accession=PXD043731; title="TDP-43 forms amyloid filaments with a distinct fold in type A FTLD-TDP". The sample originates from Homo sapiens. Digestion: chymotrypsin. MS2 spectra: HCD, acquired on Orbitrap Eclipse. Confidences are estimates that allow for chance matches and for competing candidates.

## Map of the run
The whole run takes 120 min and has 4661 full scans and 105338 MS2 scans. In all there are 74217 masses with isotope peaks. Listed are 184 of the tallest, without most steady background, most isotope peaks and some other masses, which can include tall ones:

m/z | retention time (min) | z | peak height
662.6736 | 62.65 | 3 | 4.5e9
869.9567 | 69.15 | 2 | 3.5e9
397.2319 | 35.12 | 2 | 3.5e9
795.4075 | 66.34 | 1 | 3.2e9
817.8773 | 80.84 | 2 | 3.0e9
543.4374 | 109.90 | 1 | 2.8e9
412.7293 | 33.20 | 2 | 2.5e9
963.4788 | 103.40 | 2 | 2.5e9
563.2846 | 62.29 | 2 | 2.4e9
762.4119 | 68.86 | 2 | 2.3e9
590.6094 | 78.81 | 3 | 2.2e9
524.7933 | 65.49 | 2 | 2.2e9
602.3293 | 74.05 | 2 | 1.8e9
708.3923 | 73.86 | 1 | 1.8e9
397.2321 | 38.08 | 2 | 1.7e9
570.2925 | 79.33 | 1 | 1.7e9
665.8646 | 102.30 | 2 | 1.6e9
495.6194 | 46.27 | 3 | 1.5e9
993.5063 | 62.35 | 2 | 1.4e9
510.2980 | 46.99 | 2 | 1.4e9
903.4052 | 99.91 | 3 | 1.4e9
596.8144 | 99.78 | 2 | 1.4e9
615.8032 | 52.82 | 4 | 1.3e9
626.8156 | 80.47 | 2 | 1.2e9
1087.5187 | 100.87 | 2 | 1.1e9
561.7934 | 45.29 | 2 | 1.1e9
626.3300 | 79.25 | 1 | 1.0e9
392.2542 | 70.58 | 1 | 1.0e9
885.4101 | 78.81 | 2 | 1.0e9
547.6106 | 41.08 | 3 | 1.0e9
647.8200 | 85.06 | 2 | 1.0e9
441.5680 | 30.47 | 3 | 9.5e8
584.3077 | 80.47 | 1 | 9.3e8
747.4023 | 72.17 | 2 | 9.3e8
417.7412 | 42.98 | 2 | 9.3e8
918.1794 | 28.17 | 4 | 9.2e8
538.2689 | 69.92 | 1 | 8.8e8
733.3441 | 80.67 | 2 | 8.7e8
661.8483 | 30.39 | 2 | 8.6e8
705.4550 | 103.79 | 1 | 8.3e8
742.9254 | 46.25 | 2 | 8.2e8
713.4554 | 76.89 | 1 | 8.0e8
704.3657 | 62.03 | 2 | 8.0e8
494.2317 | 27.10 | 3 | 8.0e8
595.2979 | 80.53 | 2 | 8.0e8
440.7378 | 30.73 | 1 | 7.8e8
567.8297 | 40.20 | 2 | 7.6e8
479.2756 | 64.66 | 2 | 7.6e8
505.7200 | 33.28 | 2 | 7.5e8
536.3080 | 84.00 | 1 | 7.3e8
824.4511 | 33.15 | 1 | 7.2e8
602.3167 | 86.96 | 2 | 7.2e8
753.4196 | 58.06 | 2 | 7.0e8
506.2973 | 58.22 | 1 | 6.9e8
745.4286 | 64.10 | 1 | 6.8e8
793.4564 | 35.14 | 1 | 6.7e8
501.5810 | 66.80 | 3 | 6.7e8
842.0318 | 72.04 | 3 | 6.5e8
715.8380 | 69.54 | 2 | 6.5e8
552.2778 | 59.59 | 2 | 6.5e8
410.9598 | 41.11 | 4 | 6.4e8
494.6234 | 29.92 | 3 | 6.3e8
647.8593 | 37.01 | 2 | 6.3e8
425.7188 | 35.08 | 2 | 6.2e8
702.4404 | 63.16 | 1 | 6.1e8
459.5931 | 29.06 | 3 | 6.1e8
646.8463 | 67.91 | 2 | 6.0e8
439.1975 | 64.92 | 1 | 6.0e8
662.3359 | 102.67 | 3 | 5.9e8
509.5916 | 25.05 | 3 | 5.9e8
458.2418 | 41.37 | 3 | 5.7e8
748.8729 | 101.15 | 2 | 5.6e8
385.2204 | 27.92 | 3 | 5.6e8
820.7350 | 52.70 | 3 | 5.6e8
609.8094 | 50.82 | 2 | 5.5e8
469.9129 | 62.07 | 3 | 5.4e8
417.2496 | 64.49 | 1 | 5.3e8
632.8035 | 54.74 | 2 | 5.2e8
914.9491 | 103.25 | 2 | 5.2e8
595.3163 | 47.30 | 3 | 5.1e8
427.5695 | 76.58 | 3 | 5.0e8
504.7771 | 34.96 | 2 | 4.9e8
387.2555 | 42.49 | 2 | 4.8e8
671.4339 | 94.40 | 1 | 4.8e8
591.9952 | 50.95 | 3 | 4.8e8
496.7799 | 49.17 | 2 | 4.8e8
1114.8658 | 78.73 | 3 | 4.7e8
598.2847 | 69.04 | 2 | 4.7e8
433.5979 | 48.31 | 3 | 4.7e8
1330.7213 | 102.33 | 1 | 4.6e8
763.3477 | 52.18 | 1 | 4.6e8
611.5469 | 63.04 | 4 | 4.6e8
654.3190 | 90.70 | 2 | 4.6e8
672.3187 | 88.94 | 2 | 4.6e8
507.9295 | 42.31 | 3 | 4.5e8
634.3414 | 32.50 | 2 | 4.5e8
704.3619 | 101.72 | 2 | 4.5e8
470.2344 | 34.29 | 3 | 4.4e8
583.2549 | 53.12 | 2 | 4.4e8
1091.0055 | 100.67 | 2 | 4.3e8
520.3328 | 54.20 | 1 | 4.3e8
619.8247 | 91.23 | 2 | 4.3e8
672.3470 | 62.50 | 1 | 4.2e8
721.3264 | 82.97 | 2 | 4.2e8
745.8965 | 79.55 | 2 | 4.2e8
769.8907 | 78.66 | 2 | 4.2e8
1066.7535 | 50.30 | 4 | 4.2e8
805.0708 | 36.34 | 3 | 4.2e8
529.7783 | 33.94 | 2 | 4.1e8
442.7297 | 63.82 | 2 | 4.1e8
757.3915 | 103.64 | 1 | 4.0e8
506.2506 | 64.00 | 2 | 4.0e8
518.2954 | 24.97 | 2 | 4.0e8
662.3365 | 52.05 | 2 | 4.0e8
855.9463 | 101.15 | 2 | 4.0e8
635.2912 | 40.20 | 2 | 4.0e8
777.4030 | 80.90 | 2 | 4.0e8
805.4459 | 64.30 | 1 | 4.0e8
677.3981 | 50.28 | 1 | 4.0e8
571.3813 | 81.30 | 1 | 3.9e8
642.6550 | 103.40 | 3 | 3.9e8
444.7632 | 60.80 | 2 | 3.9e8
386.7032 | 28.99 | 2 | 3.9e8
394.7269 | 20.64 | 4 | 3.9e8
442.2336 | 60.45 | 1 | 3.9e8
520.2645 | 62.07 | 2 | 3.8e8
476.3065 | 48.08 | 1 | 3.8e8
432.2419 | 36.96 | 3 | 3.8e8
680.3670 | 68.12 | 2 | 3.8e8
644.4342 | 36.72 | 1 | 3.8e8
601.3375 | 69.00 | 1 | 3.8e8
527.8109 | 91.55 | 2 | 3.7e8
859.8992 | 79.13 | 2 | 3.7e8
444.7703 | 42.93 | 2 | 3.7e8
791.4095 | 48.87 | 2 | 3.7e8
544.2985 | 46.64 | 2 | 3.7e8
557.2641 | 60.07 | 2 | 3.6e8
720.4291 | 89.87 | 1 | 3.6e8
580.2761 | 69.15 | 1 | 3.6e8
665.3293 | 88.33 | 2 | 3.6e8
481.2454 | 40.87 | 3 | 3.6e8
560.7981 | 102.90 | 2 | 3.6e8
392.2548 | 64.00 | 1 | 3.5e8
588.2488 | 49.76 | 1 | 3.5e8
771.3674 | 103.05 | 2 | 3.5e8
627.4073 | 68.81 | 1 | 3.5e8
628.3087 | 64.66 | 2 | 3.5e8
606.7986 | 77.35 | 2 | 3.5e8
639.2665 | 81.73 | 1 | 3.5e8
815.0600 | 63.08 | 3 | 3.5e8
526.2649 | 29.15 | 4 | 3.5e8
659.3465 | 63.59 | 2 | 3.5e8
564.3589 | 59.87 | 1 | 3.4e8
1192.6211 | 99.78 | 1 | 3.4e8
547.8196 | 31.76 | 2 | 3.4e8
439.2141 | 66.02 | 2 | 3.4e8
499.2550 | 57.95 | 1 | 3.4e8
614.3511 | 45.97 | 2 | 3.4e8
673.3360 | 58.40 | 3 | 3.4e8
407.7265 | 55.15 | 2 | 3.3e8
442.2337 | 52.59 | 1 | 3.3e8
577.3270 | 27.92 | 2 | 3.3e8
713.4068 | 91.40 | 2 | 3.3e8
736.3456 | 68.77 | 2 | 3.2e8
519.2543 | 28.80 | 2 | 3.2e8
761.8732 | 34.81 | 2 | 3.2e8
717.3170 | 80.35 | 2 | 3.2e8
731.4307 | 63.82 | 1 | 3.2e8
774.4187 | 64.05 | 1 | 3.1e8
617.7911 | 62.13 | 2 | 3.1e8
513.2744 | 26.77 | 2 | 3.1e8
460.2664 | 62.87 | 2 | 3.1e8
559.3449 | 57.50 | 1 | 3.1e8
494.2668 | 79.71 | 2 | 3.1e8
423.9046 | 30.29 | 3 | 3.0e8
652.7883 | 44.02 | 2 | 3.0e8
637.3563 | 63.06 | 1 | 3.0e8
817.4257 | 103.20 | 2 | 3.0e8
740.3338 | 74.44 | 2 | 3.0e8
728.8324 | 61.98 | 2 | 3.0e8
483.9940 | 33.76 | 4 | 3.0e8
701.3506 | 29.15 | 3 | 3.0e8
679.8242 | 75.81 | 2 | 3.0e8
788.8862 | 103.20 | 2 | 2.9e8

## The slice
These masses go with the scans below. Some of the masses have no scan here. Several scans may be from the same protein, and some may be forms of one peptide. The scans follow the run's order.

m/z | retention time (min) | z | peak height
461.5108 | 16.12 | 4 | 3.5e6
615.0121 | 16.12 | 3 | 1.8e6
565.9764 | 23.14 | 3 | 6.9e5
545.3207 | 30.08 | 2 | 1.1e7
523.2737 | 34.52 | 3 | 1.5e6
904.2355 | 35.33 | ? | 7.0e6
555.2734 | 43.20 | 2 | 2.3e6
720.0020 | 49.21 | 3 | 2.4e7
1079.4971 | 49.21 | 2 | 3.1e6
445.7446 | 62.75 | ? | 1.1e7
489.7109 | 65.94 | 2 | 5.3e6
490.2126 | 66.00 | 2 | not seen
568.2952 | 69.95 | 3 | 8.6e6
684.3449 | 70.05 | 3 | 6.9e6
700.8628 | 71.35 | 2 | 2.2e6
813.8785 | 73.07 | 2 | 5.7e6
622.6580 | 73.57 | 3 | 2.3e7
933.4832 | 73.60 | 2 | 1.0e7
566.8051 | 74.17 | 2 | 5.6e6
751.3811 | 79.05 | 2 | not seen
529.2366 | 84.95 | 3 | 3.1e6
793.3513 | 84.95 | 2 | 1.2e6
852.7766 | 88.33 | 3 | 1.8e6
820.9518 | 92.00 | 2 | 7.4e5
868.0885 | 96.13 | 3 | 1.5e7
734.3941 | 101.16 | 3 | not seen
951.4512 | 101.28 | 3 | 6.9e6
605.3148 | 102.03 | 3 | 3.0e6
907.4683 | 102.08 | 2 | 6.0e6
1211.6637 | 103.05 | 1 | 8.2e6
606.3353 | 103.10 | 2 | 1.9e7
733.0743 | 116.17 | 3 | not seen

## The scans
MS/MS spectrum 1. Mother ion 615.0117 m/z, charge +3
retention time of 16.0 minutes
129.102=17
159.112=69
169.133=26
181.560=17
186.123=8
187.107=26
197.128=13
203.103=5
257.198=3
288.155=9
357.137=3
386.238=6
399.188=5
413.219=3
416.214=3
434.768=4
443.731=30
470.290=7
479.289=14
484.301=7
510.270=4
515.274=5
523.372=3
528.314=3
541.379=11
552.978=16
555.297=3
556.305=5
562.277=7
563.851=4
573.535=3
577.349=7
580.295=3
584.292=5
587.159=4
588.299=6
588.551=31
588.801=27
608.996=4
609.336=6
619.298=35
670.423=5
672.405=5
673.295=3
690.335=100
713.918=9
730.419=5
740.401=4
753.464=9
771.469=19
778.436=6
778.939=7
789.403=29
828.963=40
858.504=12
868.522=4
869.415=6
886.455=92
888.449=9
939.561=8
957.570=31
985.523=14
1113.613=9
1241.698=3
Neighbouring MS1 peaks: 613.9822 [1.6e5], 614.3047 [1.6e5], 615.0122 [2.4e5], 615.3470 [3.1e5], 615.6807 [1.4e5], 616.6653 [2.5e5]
Call: SVTEGKKKVPVAGC(cam)RVQ, very high
Peak assignments: 159.112 a2, 169.133 internal VP-CO, 186.123 internal GK, 187.107 b2, 197.128 internal VP, 257.198 internal KK, 288.155 b3, 399.188 b4-H2O, 416.214 internal TEGK, 443.731 y8++, 479.289 b9++, 552.978 y15+++, 562.277 y4, 577.349 b11++, 609.336 precursor-NH3+++, 619.298 y5, 690.335 y6, 713.918 y13++, 778.436 y14++, 778.939 y14++ isotope, 789.403 y7, 828.963 y15++, 858.504 b8, 886.455 y8, 939.561 b9-H2O, 957.570 b9, 985.523 y9, 1113.613 y10

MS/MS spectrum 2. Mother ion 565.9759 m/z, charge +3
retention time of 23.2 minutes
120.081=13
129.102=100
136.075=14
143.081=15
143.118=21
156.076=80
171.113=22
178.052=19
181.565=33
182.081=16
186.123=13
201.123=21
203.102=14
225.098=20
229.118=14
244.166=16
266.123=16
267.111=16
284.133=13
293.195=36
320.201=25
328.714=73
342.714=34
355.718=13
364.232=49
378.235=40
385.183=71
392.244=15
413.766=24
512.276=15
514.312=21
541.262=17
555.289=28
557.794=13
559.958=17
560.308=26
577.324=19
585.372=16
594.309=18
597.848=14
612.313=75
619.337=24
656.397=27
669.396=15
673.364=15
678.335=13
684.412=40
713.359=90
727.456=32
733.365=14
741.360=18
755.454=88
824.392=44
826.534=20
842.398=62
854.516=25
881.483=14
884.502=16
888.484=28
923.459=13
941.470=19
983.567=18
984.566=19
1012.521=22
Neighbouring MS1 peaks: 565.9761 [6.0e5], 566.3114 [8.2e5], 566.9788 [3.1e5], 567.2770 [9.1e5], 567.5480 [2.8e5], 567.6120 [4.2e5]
Call: RKTQVAAVETGGITQH, very high
Peak assignments: 143.081 internal AA, 143.118 internal VA-CO, 156.076 y1, 171.113 internal VA, 201.123 internal VE-CO, 229.118 internal VE, 266.123 y2-H2O, 267.111 y2-NH3, 284.133 y2, 342.714 b6++, 378.235 b7++, 385.183 y3, 514.312 b4, 555.289 y5, 560.308 precursor-NH3+++, 594.309 y6-H2O, 612.313 y6, 684.412 b6, 713.359 y7, 727.456 a7, 755.454 b7, 824.392 y8-H2O, 842.398 y8, 854.516 b8, 923.459 y9-H2O, 941.470 y9, 983.567 b9, 984.566 b9 isotope, 1012.521 y10

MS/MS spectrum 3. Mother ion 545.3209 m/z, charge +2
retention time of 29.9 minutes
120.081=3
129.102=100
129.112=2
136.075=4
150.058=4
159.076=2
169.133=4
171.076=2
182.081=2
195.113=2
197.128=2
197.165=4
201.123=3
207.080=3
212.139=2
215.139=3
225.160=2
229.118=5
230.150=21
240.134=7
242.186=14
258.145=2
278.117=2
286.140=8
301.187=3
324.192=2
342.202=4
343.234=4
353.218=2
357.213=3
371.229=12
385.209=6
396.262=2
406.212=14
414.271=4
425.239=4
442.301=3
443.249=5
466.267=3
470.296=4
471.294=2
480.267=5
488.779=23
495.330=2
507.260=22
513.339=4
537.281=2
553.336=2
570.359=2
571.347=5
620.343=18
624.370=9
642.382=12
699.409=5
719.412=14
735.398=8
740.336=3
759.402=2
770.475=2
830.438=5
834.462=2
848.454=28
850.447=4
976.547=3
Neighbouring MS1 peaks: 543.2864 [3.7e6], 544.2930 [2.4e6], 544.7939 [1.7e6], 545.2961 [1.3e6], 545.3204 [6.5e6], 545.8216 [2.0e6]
Call: IKEVITKAGM, very high
Peak assignments: 150.058 y1, 207.080 y2, 225.160 b2-NH3, 242.186 b2, 278.117 y3, 301.187 internal TKA, 324.192 internal EVI-H2O, 342.202 internal EVI, 343.234 a3, 353.218 b3-H2O, 357.213 internal KEV, 371.229 b3, 406.212 y4, 414.271 internal ITKA, 442.301 a4, 443.249 internal EVIT, 470.296 b4, 480.267 y9-NH3++, 488.779 y9++, 507.260 y5, 620.343 y6, 719.412 y7, 830.438 y8-H2O, 848.454 y8, 976.547 y9

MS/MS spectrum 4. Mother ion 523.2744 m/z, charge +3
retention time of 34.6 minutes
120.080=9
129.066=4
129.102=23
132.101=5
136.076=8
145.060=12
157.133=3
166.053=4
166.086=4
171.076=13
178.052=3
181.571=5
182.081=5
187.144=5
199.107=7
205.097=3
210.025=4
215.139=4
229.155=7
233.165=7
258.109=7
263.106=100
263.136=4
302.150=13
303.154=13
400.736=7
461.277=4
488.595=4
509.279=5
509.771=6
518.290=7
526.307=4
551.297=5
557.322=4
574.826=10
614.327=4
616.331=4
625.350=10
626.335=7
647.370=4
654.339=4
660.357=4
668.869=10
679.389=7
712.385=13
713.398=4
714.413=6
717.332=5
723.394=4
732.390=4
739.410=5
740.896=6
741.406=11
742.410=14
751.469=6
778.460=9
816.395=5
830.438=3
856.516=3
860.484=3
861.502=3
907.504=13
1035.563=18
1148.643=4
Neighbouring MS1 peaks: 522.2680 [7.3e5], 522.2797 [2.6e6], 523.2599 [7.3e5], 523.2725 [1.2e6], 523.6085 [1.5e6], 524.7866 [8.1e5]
Call: SGSSTIQEVKRNVY, very high
Peak assignments: 136.076 Y immonium, 145.060 b2, 182.081 y1, 509.279 y8-H2O++, 509.771 y8-NH3++, 518.290 y8++, 551.297 y4, 574.826 y9++, 625.350 y10++, 660.357 y11-NH3++, 668.869 y11++, 679.389 y5, 712.385 y12++, 732.390 y13-NH3++, 740.896 y13++, 778.460 y6, 907.504 y7, 1035.563 y8, 1148.643 y9

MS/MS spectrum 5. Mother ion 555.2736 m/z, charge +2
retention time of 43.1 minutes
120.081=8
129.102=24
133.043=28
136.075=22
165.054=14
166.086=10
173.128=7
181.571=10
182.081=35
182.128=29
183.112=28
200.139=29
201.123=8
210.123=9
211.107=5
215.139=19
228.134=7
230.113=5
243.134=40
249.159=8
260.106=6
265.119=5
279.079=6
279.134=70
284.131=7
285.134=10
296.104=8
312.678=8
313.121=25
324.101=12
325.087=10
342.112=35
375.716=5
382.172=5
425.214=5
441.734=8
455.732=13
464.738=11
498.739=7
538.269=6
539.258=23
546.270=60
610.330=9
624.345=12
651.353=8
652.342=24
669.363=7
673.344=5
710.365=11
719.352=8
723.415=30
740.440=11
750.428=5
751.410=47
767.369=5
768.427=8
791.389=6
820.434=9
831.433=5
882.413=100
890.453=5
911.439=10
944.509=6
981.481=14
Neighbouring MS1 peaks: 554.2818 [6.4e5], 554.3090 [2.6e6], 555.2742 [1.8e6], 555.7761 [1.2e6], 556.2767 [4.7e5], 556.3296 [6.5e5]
Call: QVGDRIVC(cam)Y, very high
Peak assignments: 133.043 C(cam) immonium, 136.075 Y immonium, 182.081 y1, 200.139 a2, 210.123 b2-H2O, 211.107 b2-NH3, 228.134 b2, 260.106 internal VC(cam), 324.101 y2-H2O, 342.112 y2, 375.716 b7-H2O++, 382.172 b4-H2O, 455.732 b8-H2O++, 464.738 b8++, 538.269 b5-H2O, 539.258 b5-NH3, 546.270 precursor-H2O++, 651.353 b6-H2O, 652.342 b6-NH3, 669.363 b6, 710.365 y5, 750.428 b7-H2O, 751.410 b7-NH3, 882.413 y7, 911.439 b8-NH3, 981.481 y8

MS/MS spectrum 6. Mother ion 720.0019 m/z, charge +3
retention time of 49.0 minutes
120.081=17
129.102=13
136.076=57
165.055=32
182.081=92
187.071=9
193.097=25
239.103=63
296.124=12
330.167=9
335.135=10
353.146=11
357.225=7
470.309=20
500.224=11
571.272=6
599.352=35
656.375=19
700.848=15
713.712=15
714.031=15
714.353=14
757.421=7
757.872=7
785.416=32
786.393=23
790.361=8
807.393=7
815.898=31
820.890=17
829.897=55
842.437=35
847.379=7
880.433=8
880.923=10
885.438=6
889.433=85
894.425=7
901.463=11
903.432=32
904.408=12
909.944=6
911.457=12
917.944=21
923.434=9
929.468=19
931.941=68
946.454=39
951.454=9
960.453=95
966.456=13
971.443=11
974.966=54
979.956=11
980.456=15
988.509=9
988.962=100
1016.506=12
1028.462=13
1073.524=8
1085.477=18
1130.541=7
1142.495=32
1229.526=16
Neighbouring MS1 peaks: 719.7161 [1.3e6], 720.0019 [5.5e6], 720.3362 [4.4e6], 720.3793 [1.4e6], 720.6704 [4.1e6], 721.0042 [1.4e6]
Call: RSLLEGEGSSGGGGRGGGSFGGGY, very high
Peak assignments: 120.081 F immonium, 136.076 Y immonium, 182.081 y1, 187.071 internal EG, 239.103 y2, 296.124 y3, 335.135 y4-H2O, 353.146 y4, 357.225 b3, 470.309 b4, 599.352 b5, 656.375 b6, 700.848 b15++, 757.421 a7, 757.872 b17++, 785.416 b7, 820.890 b19-H2O++, 829.897 b19++, 842.437 b8, 894.425 b20-H2O++, 903.432 b20++, 911.457 b9-H2O, 923.434 b21-NH3++, 929.468 b9, 931.941 b21++, 951.454 b22-H2O++, 960.453 b22++, 971.443 y11, 979.956 b23-H2O++, 980.456 b23-NH3++, 988.509 a10, 988.962 b23++, 1016.506 b10, 1028.462 y12, 1073.524 b11, 1085.477 y13, 1130.541 b12, 1142.495 y14, 1229.526 y15

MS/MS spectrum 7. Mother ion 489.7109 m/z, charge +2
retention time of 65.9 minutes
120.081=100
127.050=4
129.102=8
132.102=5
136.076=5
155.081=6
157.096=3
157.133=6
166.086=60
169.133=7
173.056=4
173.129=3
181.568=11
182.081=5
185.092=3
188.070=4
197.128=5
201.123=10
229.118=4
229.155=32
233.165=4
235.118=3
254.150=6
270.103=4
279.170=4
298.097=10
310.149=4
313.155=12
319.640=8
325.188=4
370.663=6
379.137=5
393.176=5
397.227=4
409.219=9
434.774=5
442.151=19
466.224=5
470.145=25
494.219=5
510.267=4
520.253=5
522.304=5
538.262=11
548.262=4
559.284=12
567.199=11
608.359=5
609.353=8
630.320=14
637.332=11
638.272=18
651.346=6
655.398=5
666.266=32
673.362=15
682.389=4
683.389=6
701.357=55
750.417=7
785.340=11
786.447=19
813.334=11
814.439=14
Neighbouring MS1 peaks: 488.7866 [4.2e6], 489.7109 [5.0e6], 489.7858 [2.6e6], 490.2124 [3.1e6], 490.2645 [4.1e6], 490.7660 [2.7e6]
Call: GDC(cam)HPVFF, very high
Peak assignments: 120.081 F immonium, 166.086 y1, 173.056 b2, 313.155 y2, 442.151 a4, 470.145 b4, 494.219 internal C(cam)HPV, 567.199 b5, 638.272 a6, 666.266 b6, 785.340 a7, 813.334 b7

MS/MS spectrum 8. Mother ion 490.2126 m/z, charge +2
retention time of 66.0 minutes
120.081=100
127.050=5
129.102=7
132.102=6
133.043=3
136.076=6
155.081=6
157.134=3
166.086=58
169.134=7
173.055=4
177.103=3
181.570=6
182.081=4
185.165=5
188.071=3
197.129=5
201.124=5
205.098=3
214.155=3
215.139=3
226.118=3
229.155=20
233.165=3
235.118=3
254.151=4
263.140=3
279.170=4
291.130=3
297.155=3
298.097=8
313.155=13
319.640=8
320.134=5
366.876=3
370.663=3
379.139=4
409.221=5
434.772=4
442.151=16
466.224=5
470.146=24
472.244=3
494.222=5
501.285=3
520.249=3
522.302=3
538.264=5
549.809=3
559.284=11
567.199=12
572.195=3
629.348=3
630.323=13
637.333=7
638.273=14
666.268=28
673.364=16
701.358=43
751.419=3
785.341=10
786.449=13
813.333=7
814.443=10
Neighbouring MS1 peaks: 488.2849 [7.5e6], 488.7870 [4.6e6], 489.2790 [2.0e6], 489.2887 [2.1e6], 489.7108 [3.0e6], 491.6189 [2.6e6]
Call: GDC(cam)HPVFF at M+1, very high
Peak assignments: 120.081 F immonium, 133.043 C(cam) immonium, 166.086 y1, 169.134 internal PV-CO, 173.055 b2, 197.129 internal PV, 235.118 internal HP, 298.097 internal C(cam)H, 313.155 y2, 442.151 a4, 470.146 b4, 494.222 internal C(cam)HPV, 567.199 b5, 638.273 a6, 666.268 b6, 785.341 a7, 813.333 b7

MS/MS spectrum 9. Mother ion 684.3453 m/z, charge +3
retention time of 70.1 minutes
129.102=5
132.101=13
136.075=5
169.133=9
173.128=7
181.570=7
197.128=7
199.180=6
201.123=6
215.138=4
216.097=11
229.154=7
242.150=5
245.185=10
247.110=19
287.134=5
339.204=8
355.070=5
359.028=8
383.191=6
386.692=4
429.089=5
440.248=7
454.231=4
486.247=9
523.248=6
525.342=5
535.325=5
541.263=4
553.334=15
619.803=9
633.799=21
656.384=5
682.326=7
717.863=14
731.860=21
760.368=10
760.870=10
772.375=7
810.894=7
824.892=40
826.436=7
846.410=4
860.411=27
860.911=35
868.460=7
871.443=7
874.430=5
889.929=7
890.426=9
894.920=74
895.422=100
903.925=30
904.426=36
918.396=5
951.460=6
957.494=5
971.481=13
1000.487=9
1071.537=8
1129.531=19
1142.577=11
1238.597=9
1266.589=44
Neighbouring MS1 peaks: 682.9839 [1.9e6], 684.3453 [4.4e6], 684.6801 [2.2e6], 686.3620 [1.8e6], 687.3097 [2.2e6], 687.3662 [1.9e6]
Call: SSRLPC(cam)AVEEHPVGEASIL, very high
Peak assignments: 132.101 y1, 169.133 internal PV-CO, 173.128 internal SI-CO, 197.128 internal PV, 201.123 internal SI, 245.185 y2, 383.191 internal PVGE, 386.692 b7++, 454.231 internal PVGEA, 541.263 internal PVGEAS, 633.799 b11++, 682.326 b12++, 731.860 b13++, 760.368 b14++, 760.870 b14++ isotope, 772.375 b7, 824.892 b15++, 860.411 b16++, 860.911 b16++ isotope, 871.443 b8, 894.920 b17-H2O++, 895.422 b17-H2O++ isotope, 903.925 b17++, 904.426 b17++ isotope, 951.460 b18-H2O++, 1000.487 b9, 1129.531 b10, 1238.597 a11, 1266.589 b11

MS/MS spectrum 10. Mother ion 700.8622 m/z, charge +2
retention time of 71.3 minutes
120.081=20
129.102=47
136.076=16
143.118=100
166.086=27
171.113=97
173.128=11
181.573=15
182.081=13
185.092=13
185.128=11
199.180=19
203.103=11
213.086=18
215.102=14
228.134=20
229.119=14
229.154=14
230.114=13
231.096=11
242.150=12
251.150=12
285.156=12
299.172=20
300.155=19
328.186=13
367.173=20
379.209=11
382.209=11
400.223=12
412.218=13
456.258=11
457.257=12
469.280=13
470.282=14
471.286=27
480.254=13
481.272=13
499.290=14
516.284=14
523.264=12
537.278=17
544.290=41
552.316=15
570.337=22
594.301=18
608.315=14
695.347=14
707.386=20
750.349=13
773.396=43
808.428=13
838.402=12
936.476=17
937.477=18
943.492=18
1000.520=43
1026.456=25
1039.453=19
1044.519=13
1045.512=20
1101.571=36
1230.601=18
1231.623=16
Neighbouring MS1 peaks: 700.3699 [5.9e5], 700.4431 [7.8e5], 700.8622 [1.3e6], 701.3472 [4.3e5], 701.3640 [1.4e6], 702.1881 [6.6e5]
Call: AVETGGITQHIGAF, very high
Peak assignments: 120.081 F immonium, 143.118 a2, 166.086 y1, 171.113 b2, 228.134 internal GGI, 242.150 internal IGA, 300.155 b3, 367.173 internal TQH, 379.209 internal QHI, 480.254 internal ITQH, 544.290 y5, 773.396 y7, 943.492 y9, 1000.520 y10, 1101.571 y11, 1230.601 y12

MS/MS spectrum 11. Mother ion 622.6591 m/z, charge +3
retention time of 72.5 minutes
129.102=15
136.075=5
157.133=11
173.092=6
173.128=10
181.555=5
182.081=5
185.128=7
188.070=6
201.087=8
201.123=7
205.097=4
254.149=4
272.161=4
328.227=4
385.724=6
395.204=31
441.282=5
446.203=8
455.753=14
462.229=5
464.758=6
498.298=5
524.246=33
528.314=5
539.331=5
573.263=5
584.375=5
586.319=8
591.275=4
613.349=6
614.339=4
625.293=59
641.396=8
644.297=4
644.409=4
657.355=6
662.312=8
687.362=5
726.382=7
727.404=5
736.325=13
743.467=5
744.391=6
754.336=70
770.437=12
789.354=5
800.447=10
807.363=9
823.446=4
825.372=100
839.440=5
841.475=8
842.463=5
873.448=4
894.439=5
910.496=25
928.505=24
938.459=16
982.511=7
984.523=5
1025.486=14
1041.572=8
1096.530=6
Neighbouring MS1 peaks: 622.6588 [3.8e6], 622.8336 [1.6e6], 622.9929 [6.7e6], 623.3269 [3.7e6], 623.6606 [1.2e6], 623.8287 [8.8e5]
Call: ALKQSLEASLAETEGRY, very high
Peak assignments: 136.075 Y immonium, 157.133 a2, 173.092 internal EA-CO, 173.128 internal SL-CO, 182.081 y1, 185.128 b2, 201.087 internal EA, 201.123 internal SL, 254.149 internal ASL-H2O, 272.161 internal ASL, 385.724 b7++, 395.204 y3, 441.282 b4, 455.753 b9-H2O++, 464.758 b9++, 524.246 y4, 528.314 b5, 625.293 y5, 641.396 b6, 736.325 y6-H2O, 754.336 y6, 770.437 b7, 807.363 y7-H2O, 825.372 y7, 841.475 b8, 910.496 b9-H2O, 928.505 b9, 938.459 y8, 1025.486 y9, 1096.530 y10

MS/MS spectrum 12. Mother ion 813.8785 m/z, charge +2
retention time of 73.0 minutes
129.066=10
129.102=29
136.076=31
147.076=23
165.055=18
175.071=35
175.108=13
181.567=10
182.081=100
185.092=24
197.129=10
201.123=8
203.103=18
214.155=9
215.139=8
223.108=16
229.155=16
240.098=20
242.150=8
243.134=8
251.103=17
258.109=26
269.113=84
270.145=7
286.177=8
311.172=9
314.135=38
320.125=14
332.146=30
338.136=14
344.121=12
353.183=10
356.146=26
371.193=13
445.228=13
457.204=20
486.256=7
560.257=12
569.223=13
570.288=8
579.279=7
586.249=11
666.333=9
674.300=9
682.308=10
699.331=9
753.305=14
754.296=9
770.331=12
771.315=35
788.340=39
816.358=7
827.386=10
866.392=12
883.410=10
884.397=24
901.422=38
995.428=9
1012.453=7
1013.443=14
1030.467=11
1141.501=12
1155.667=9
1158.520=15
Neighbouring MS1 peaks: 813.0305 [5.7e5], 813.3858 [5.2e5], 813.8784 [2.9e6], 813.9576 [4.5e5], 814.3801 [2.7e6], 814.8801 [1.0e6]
Call: TTEIDNNIEQISSY, very high
Peak assignments: 136.076 Y immonium, 147.076 internal SS-CO, 175.071 internal SS, 175.108 a2, 182.081 y1, 185.092 b2-H2O, 201.123 internal IS, 203.103 b2, 214.155 internal QI-CO, 215.139 internal EI-CO, 240.098 internal EQ-H2O, 242.150 internal QI, 243.134 internal EI, 251.103 y2-H2O, 258.109 internal EQ, 269.113 y2, 314.135 b3-H2O, 332.146 b3, 338.136 y3-H2O, 344.121 internal DNN, 353.183 internal IEQ-H2O, 356.146 y3, 371.193 internal IEQ, 445.228 b4, 457.204 internal IDNN, 560.257 b5, 579.279 y5-H2O, 674.300 b6, 770.331 b7-H2O, 771.315 b7-NH3, 788.340 b7, 883.410 b8-H2O, 884.397 b8-NH3, 901.422 b8, 1012.453 b9-H2O, 1013.443 b9-NH3, 1030.467 b9, 1141.501 b10-NH3, 1158.520 b10

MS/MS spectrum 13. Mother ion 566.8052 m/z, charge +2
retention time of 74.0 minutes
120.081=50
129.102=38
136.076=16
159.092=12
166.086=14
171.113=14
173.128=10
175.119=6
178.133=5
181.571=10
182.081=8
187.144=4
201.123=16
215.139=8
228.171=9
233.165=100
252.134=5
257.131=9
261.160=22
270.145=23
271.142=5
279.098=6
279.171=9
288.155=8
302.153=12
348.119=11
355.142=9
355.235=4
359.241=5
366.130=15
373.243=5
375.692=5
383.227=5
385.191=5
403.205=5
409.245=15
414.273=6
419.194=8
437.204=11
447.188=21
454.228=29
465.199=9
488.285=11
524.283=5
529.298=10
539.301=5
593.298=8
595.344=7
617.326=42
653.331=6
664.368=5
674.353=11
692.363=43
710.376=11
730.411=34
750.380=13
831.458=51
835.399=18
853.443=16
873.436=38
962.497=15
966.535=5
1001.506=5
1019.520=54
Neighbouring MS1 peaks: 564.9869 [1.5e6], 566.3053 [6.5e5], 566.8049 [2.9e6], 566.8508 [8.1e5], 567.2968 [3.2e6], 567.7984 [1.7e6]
Call: IGMTIEELAR, very high
Peak assignments: 171.113 b2, 175.119 y1, 302.153 b3, 359.241 y3, 385.191 b4-H2O, 403.205 b4, 488.285 y4, 617.326 y5, 730.411 y6, 831.458 y7, 962.497 y8, 1001.506 y9-H2O, 1019.520 y9

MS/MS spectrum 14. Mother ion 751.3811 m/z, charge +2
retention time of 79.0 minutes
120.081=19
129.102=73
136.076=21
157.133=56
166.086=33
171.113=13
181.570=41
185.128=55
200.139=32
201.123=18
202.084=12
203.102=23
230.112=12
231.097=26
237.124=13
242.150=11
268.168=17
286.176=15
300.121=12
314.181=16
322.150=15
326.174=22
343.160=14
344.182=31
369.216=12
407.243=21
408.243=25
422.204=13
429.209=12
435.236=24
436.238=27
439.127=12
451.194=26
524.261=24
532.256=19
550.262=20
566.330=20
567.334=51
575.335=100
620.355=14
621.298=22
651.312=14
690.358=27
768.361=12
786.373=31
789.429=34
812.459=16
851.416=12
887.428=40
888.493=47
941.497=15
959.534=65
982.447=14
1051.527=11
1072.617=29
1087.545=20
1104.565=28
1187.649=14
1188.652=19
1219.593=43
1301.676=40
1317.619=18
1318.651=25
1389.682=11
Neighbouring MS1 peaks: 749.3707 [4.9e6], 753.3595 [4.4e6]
Call: ALTESLTPDHTVAF, very high
Peak assignments: 120.081 F immonium, 157.133 a2, 166.086 y1, 185.128 b2, 237.124 y2, 268.168 b3-H2O, 286.176 b3, 344.182 internal LTE, 451.194 internal TPDH, 524.261 b10-H2O++, 550.262 internal PDHTV, 621.298 internal PDHTVA, 768.361 y7-H2O, 786.373 y7, 887.428 y8, 1087.545 y10, 1317.619 y12, 1318.651 b13-H2O

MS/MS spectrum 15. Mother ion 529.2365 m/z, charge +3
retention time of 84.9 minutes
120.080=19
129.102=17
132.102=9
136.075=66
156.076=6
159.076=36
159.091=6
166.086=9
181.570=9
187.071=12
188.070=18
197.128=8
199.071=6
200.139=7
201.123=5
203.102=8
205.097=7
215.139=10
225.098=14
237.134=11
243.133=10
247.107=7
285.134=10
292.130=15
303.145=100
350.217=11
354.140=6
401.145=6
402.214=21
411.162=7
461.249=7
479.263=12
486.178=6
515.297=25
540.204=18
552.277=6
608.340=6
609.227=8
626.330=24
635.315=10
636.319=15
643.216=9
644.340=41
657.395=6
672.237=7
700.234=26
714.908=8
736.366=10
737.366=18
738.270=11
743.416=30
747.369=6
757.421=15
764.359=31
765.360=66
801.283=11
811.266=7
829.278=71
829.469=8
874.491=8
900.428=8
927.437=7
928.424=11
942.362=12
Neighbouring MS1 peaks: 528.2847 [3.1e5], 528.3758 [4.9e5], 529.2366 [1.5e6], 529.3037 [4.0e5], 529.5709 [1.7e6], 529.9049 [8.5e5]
Call: DASHEC(cam)ELELVHF, very high
Peak assignments: 120.080 F immonium, 159.076 a2, 166.086 y1, 187.071 b2, 215.139 internal EL-CO, 225.098 internal SH, 237.134 internal VH, 243.133 internal EL, 285.134 y2-H2O, 303.145 y2, 350.217 internal LVH, 354.140 internal SHE, 402.214 y3, 411.162 b4, 479.263 internal ELVH, 515.297 y4, 540.204 b5, 626.330 y5-H2O, 644.340 y5, 672.237 a6, 700.234 b6, 757.421 y6, 801.283 a7, 811.266 b7-H2O, 829.278 b7, 942.362 b8

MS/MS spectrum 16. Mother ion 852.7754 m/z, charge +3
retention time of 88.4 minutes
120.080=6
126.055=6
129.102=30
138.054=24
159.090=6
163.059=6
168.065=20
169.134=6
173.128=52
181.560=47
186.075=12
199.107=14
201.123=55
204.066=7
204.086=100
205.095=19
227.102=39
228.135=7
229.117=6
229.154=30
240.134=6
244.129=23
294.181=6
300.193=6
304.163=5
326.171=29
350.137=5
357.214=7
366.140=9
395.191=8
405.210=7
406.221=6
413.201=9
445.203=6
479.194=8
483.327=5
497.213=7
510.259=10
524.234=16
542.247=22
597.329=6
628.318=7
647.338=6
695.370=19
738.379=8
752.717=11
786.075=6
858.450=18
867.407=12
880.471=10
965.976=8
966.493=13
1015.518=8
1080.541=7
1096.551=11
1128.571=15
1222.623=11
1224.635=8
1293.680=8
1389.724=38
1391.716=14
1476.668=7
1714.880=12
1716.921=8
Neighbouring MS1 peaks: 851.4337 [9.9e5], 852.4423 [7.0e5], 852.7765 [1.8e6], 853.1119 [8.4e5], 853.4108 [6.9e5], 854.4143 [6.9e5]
Call: SIVPEVSEPVEPPKEDLTVSEKF at M+1, high
Peak assignments: 120.080 F immonium, 173.128 a2, 201.123 b2, 294.181 y2, 300.193 b3, 326.171 internal VPE, 405.210 y3-H2O, 413.201 internal PEVS, 510.259 y4, 542.247 internal PEVSE, 695.370 y12++, 752.717 y20+++, 965.976 y17++, 1015.518 y18++, 1128.571 y20++, 1389.724 y12, 1714.880 y15

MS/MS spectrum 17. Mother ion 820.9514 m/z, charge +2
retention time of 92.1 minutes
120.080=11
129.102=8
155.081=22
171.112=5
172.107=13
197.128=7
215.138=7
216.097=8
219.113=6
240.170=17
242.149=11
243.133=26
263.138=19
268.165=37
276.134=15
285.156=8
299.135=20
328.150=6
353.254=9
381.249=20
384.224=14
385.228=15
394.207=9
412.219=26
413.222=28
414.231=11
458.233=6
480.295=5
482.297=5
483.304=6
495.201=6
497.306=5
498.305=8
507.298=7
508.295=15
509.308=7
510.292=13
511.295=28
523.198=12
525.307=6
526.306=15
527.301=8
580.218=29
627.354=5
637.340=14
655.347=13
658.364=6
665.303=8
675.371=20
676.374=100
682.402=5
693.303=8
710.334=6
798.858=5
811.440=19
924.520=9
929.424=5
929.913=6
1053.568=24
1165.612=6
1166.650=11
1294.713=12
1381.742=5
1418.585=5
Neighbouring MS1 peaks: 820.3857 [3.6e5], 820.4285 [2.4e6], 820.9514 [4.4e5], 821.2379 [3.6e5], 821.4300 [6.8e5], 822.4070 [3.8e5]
Call: RNVQALEIELQSQL, high
Peak assignments: 242.149 y2-H2O, 243.133 y2-NH3, 682.402 b6, 811.440 b7, 924.520 b8, 1053.568 b9, 1166.650 b10, 1294.713 b11, 1381.742 b12

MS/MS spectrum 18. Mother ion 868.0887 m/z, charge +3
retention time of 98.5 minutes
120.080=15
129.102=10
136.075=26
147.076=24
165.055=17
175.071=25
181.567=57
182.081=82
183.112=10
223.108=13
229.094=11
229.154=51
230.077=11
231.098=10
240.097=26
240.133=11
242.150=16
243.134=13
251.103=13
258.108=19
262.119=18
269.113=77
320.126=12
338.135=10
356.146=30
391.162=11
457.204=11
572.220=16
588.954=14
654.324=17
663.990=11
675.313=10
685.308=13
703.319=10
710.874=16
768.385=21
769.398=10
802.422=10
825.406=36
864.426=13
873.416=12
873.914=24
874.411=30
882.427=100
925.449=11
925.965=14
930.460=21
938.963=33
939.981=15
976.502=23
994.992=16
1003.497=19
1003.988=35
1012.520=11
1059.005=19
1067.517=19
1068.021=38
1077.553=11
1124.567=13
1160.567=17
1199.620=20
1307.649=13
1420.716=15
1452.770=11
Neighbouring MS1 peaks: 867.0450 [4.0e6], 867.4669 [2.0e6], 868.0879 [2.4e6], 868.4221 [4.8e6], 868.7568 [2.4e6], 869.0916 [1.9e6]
Relative to scan 12, the neutral mass is about 975.50 Da heavier. Recurring here: scan 12's y1, y2 and y3. Moved by the same mass: scan 12's b3 to 1307.649 (b11 here), b4 to 1420.716 (b12 here).
Call: FNEKSKELTTEIDNNIEQISSY, very high
Peak assignments: 120.080 F immonium, 136.075 Y immonium, 147.076 internal SS-CO, 175.071 internal SS, 182.081 y1, 229.094 internal NN, 230.077 internal DN, 231.098 internal TE, 240.097 internal EQ-H2O, 242.150 internal QI, 243.134 internal EL, 251.103 y2-H2O, 258.108 internal EQ, 262.119 b2, 269.113 y2, 338.135 y3-H2O, 356.146 y3, 391.162 b3, 457.204 internal IDNN, 654.324 b11++, 710.874 b12++, 768.385 b13++, 825.406 b14++, 873.416 b15-H2O++, 873.914 b15-NH3++, 874.411 b15-NH3++ isotope, 882.427 b15++, 930.460 b16-NH3++, 938.963 b16++, 976.502 b8, 994.992 b17-NH3++, 1003.497 b17++, 1059.005 b18-NH3++, 1067.517 y9, 1077.553 b9, 1307.649 b11, 1420.716 b12

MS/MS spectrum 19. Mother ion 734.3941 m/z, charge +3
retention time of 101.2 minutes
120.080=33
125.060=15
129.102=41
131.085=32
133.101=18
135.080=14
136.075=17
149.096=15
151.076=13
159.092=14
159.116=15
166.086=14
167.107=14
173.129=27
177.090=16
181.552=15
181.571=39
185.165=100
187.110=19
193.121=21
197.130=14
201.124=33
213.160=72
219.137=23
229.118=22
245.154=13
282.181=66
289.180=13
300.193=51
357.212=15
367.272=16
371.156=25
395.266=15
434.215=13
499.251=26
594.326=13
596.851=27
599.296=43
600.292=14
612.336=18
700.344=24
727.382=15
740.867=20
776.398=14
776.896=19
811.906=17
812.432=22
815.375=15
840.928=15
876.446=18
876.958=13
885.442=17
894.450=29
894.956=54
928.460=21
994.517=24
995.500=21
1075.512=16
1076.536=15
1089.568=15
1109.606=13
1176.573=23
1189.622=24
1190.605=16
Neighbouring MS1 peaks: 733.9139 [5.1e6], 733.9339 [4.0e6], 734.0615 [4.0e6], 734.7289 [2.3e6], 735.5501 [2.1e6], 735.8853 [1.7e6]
Call: LVSLPSGEKITFLDTPGHAAF at M+1, very high
Peak assignments: 120.080 F immonium, 166.086 y1, 185.165 a2, 213.160 b2, 282.181 b3-H2O, 300.193 b3, 371.156 internal PSGE, 395.266 b4-H2O, 434.215 internal PGHAA, 499.251 internal PSGEK, 599.296 y6, 612.336 internal PSGEKI, 700.344 y7, 815.375 y8, 885.442 y17-H2O++, 894.450 y17++, 894.956 y17++ isotope, 928.460 y9, 994.517 y19++, 1075.512 y10, 1176.573 y11

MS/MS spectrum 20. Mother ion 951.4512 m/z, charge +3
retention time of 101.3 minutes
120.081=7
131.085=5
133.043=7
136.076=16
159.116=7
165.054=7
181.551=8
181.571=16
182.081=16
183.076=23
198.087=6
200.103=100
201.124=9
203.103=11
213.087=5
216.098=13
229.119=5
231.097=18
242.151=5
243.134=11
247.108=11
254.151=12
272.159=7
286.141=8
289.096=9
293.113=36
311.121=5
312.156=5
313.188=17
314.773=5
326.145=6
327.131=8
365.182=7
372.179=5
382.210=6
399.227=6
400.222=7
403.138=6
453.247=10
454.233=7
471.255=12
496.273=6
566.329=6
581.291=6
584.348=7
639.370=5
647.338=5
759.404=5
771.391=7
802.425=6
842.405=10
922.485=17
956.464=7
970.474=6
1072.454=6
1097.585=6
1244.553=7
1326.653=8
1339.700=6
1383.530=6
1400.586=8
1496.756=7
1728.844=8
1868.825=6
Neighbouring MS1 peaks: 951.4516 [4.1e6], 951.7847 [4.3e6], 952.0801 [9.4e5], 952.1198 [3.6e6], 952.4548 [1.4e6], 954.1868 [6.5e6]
Call: AQISALEEQLQQIRAETEC(cam)QNTEY, high
Peak assignments: 133.043 C(cam) immonium, 136.076 Y immonium, 182.081 y1, 183.076 b2-NH3, 198.087 internal NT-H2O, 200.103 b2, 201.124 internal IS, 203.103 internal ET-CO, 213.087 internal ET-H2O, 216.098 internal NT, 231.097 internal ET, 242.151 internal QI, 243.134 internal LE, 254.151 internal ISA-H2O, 272.159 internal ISA, 289.096 internal C(cam)Q, 293.113 y2-H2O, 311.121 y2, 313.188 b3, 372.179 internal LEE, 382.210 b4-H2O, 400.222 b4, 403.138 internal C(cam)QN, 453.247 b5-H2O, 454.233 b5-NH3, 471.255 b5, 566.329 b6-H2O, 584.348 b6, 970.474 b9, 1339.700 b12, 1383.530 y11-NH3, 1400.586 y11

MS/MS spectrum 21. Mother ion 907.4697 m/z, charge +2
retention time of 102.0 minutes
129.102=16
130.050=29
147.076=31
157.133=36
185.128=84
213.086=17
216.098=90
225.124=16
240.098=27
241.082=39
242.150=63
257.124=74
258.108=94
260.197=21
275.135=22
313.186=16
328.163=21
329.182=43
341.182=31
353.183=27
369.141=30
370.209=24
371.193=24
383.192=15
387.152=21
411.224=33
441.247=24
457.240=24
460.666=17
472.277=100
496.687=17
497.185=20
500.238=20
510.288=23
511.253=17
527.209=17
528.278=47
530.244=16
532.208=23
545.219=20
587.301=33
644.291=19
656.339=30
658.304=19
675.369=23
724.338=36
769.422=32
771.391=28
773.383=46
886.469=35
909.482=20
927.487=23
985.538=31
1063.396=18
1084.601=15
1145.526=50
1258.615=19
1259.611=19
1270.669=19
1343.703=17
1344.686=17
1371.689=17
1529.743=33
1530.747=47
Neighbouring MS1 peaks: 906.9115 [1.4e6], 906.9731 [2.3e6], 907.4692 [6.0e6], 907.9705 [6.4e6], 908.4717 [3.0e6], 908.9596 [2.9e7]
Call: SQIQAQISALEEQLQQ, very high
Peak assignments: 130.050 y1-NH3, 147.076 y1, 216.098 b2, 257.124 y2-H2O, 258.108 y2-NH3, 275.135 y2, 313.186 internal IQA, 328.163 internal QAQ, 329.182 b3, 369.141 internal EEQ-H2O, 370.209 y3-H2O, 371.193 y3-NH3, 387.152 internal EEQ, 441.247 internal QIQA, 457.240 b4, 500.238 internal LEEQ, 511.253 b5-NH3, 528.278 b5, 656.339 b6, 769.422 b7, 909.482 b9-H2O, 927.487 b9

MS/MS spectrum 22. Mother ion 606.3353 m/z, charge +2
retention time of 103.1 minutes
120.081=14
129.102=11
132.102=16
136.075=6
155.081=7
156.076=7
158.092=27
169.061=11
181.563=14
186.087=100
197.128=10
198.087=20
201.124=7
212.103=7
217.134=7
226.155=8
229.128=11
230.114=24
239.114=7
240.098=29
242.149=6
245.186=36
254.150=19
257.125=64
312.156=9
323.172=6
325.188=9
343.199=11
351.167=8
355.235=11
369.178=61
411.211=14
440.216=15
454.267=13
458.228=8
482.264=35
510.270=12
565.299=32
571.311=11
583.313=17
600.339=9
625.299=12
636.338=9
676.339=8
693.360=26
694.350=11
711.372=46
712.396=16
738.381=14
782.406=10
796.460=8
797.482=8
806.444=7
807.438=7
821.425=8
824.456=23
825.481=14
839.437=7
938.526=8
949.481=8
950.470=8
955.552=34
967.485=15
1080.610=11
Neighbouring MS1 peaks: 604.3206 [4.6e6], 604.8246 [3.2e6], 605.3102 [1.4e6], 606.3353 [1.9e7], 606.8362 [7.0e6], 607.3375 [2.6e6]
Call: NAAPGVDLTQLL, very high
Peak assignments: 132.102 y1, 155.081 internal PG, 158.092 a2, 169.061 b2-NH3, 186.087 b2, 212.103 internal TQ-H2O, 229.128 a3, 230.114 internal TQ, 239.114 b3-H2O, 240.098 b3-NH3, 242.149 internal QL, 245.186 y2, 254.150 internal PGV, 257.125 b3, 325.188 internal APGV, 343.199 internal LTQ, 355.235 y3-H2O, 369.178 internal PGVD, 458.228 internal DLTQ, 482.264 internal PGVDL, 510.270 b6, 583.313 internal PGVDLT, 625.299 b7, 738.381 b8, 821.425 b9-H2O, 839.437 b9, 938.526 y9-NH3, 949.481 b10-H2O, 950.470 b10-NH3, 955.552 y9, 967.485 b10, 1080.610 y11-NH3

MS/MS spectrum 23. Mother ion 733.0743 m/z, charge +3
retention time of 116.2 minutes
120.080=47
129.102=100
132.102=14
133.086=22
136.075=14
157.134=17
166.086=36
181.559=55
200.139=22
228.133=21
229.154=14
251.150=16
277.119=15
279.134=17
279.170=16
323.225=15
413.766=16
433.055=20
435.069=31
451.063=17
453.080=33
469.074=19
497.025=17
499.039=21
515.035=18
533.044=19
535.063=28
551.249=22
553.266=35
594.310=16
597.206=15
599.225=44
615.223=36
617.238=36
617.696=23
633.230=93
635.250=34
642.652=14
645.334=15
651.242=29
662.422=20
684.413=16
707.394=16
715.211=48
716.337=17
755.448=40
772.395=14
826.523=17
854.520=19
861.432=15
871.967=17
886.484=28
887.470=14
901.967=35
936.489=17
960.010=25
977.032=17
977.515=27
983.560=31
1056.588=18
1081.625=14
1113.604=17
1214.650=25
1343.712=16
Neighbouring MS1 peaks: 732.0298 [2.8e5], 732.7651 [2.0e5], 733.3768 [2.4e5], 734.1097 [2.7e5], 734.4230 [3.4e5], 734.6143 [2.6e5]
Against scan 2, this peptide measures about 501.30 Da heavier. Shared peaks include scan 2's b6, b7, b8 and b9. Moved by the same mass: scan 2's y3 to 886.484 (y8 here), y5 to 1056.588 (y10 here), y6 to 1113.604 (y11 here), y7 to 1214.650 (y12 here).
Call: RKTQVAAVETGGITQHIGAFL, high
Peak assignments: 120.080 F immonium, 132.102 y1, 228.133 internal GGI, 279.170 y2, 684.413 b6, 755.448 b7, 826.523 a8, 854.520 b8, 886.484 y8, 983.560 b9, 1056.588 y10, 1113.604 y11, 1214.650 y12

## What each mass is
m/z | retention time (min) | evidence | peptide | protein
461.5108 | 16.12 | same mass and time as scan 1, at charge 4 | SVTEGKKKVPVAGC(cam)RVQ | MTIF2
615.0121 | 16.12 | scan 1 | SVTEGKKKVPVAGC(cam)RVQ | MTIF2
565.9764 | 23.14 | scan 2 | RKTQVAAVETGGITQH | MTIF2
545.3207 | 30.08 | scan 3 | IKEVITKAGM | MTIF2
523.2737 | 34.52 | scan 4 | SGSSTIQEVKRNVY | FAF1
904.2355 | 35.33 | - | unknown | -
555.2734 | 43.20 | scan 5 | QVGDRIVC(cam)Y | MTIF2
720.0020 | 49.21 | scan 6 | RSLLEGEGSSGGGGRGGGSFGGGY | KRT10 (or a close relative)
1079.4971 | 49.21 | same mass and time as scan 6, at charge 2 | RSLLEGEGSSGGGGRGGGSFGGGY | KRT10 (or a close relative)
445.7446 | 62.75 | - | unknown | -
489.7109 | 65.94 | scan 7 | GDC(cam)HPVFF | FAF1
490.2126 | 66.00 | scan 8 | GDC(cam)HPVFF at M+1 | FAF1
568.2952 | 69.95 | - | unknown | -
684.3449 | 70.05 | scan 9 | SSRLPC(cam)AVEEHPVGEASIL | MTIF2
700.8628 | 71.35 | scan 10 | AVETGGITQHIGAF | MTIF2
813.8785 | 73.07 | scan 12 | TTEIDNNIEQISSY | KRT10 (or a close relative)
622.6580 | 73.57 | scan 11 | ALKQSLEASLAETEGRY | KRT10 (or a close relative)
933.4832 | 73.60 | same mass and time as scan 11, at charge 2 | ALKQSLEASLAETEGRY | KRT10 (or a close relative)
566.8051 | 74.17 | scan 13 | IGMTIEELAR | MTIF2
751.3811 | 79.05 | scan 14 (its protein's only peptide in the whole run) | ALTESLTPDHTVAF | ARPIN (rests on one peptide)
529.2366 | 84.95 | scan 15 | DASHEC(cam)ELELVHF | MTIF2
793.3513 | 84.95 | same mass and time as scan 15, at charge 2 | DASHEC(cam)ELELVHF | MTIF2
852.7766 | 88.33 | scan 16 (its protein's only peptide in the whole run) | SIVPEVSEPVEPPKEDLTVSEKF at M+1 | GRAMD4 (rests on one peptide)
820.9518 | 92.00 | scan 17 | RNVQALEIELQSQL | KRT10 (or a close relative)
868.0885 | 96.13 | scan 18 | FNEKSKELTTEIDNNIEQISSY | KRT10 (or a close relative)
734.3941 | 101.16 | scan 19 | LVSLPSGEKITFLDTPGHAAF at M+1 | MTIF2
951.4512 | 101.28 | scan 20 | AQISALEEQLQQIRAETEC(cam)QNTEY | KRT10 (or a close relative)
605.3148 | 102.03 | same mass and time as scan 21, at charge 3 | SQIQAQISALEEQLQQ | KRT10 (or a close relative)
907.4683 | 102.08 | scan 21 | SQIQAQISALEEQLQQ | KRT10 (or a close relative)
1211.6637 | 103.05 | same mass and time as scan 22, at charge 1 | NAAPGVDLTQLL | KRT10 (or a close relative)
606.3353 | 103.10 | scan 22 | NAAPGVDLTQLL | KRT10 (or a close relative)
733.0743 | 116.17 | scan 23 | RKTQVAAVETGGITQHIGAFL | MTIF2

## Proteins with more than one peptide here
- Scans 1, 2, 3, 5, 9, 10, 13, 15, 19 and 23: 10 peptides of Translation initiation factor IF-2, mitochondrial (MTIF2, P46199). These scans cover residues 95-104, 138-147, 201-241, 539-551, 611-629, 633-649 and 704-712 of its 727 residues.
- Scans 4, 7 and 8: 2 peptides of FAS-associated factor 1 (FAF1, Q9UNN5). These scans cover residues 212-225 and 346-353 of its 650 residues.
- Scans 6, 11, 12, 17, 18, 20, 21 and 22: 8 peptides of Keratin, type I cytoskeletal 10 (KRT10, P13645). These scans cover residues 307-318, 340-361, 370-400, 405-432 and 450-473 of its 584 residues.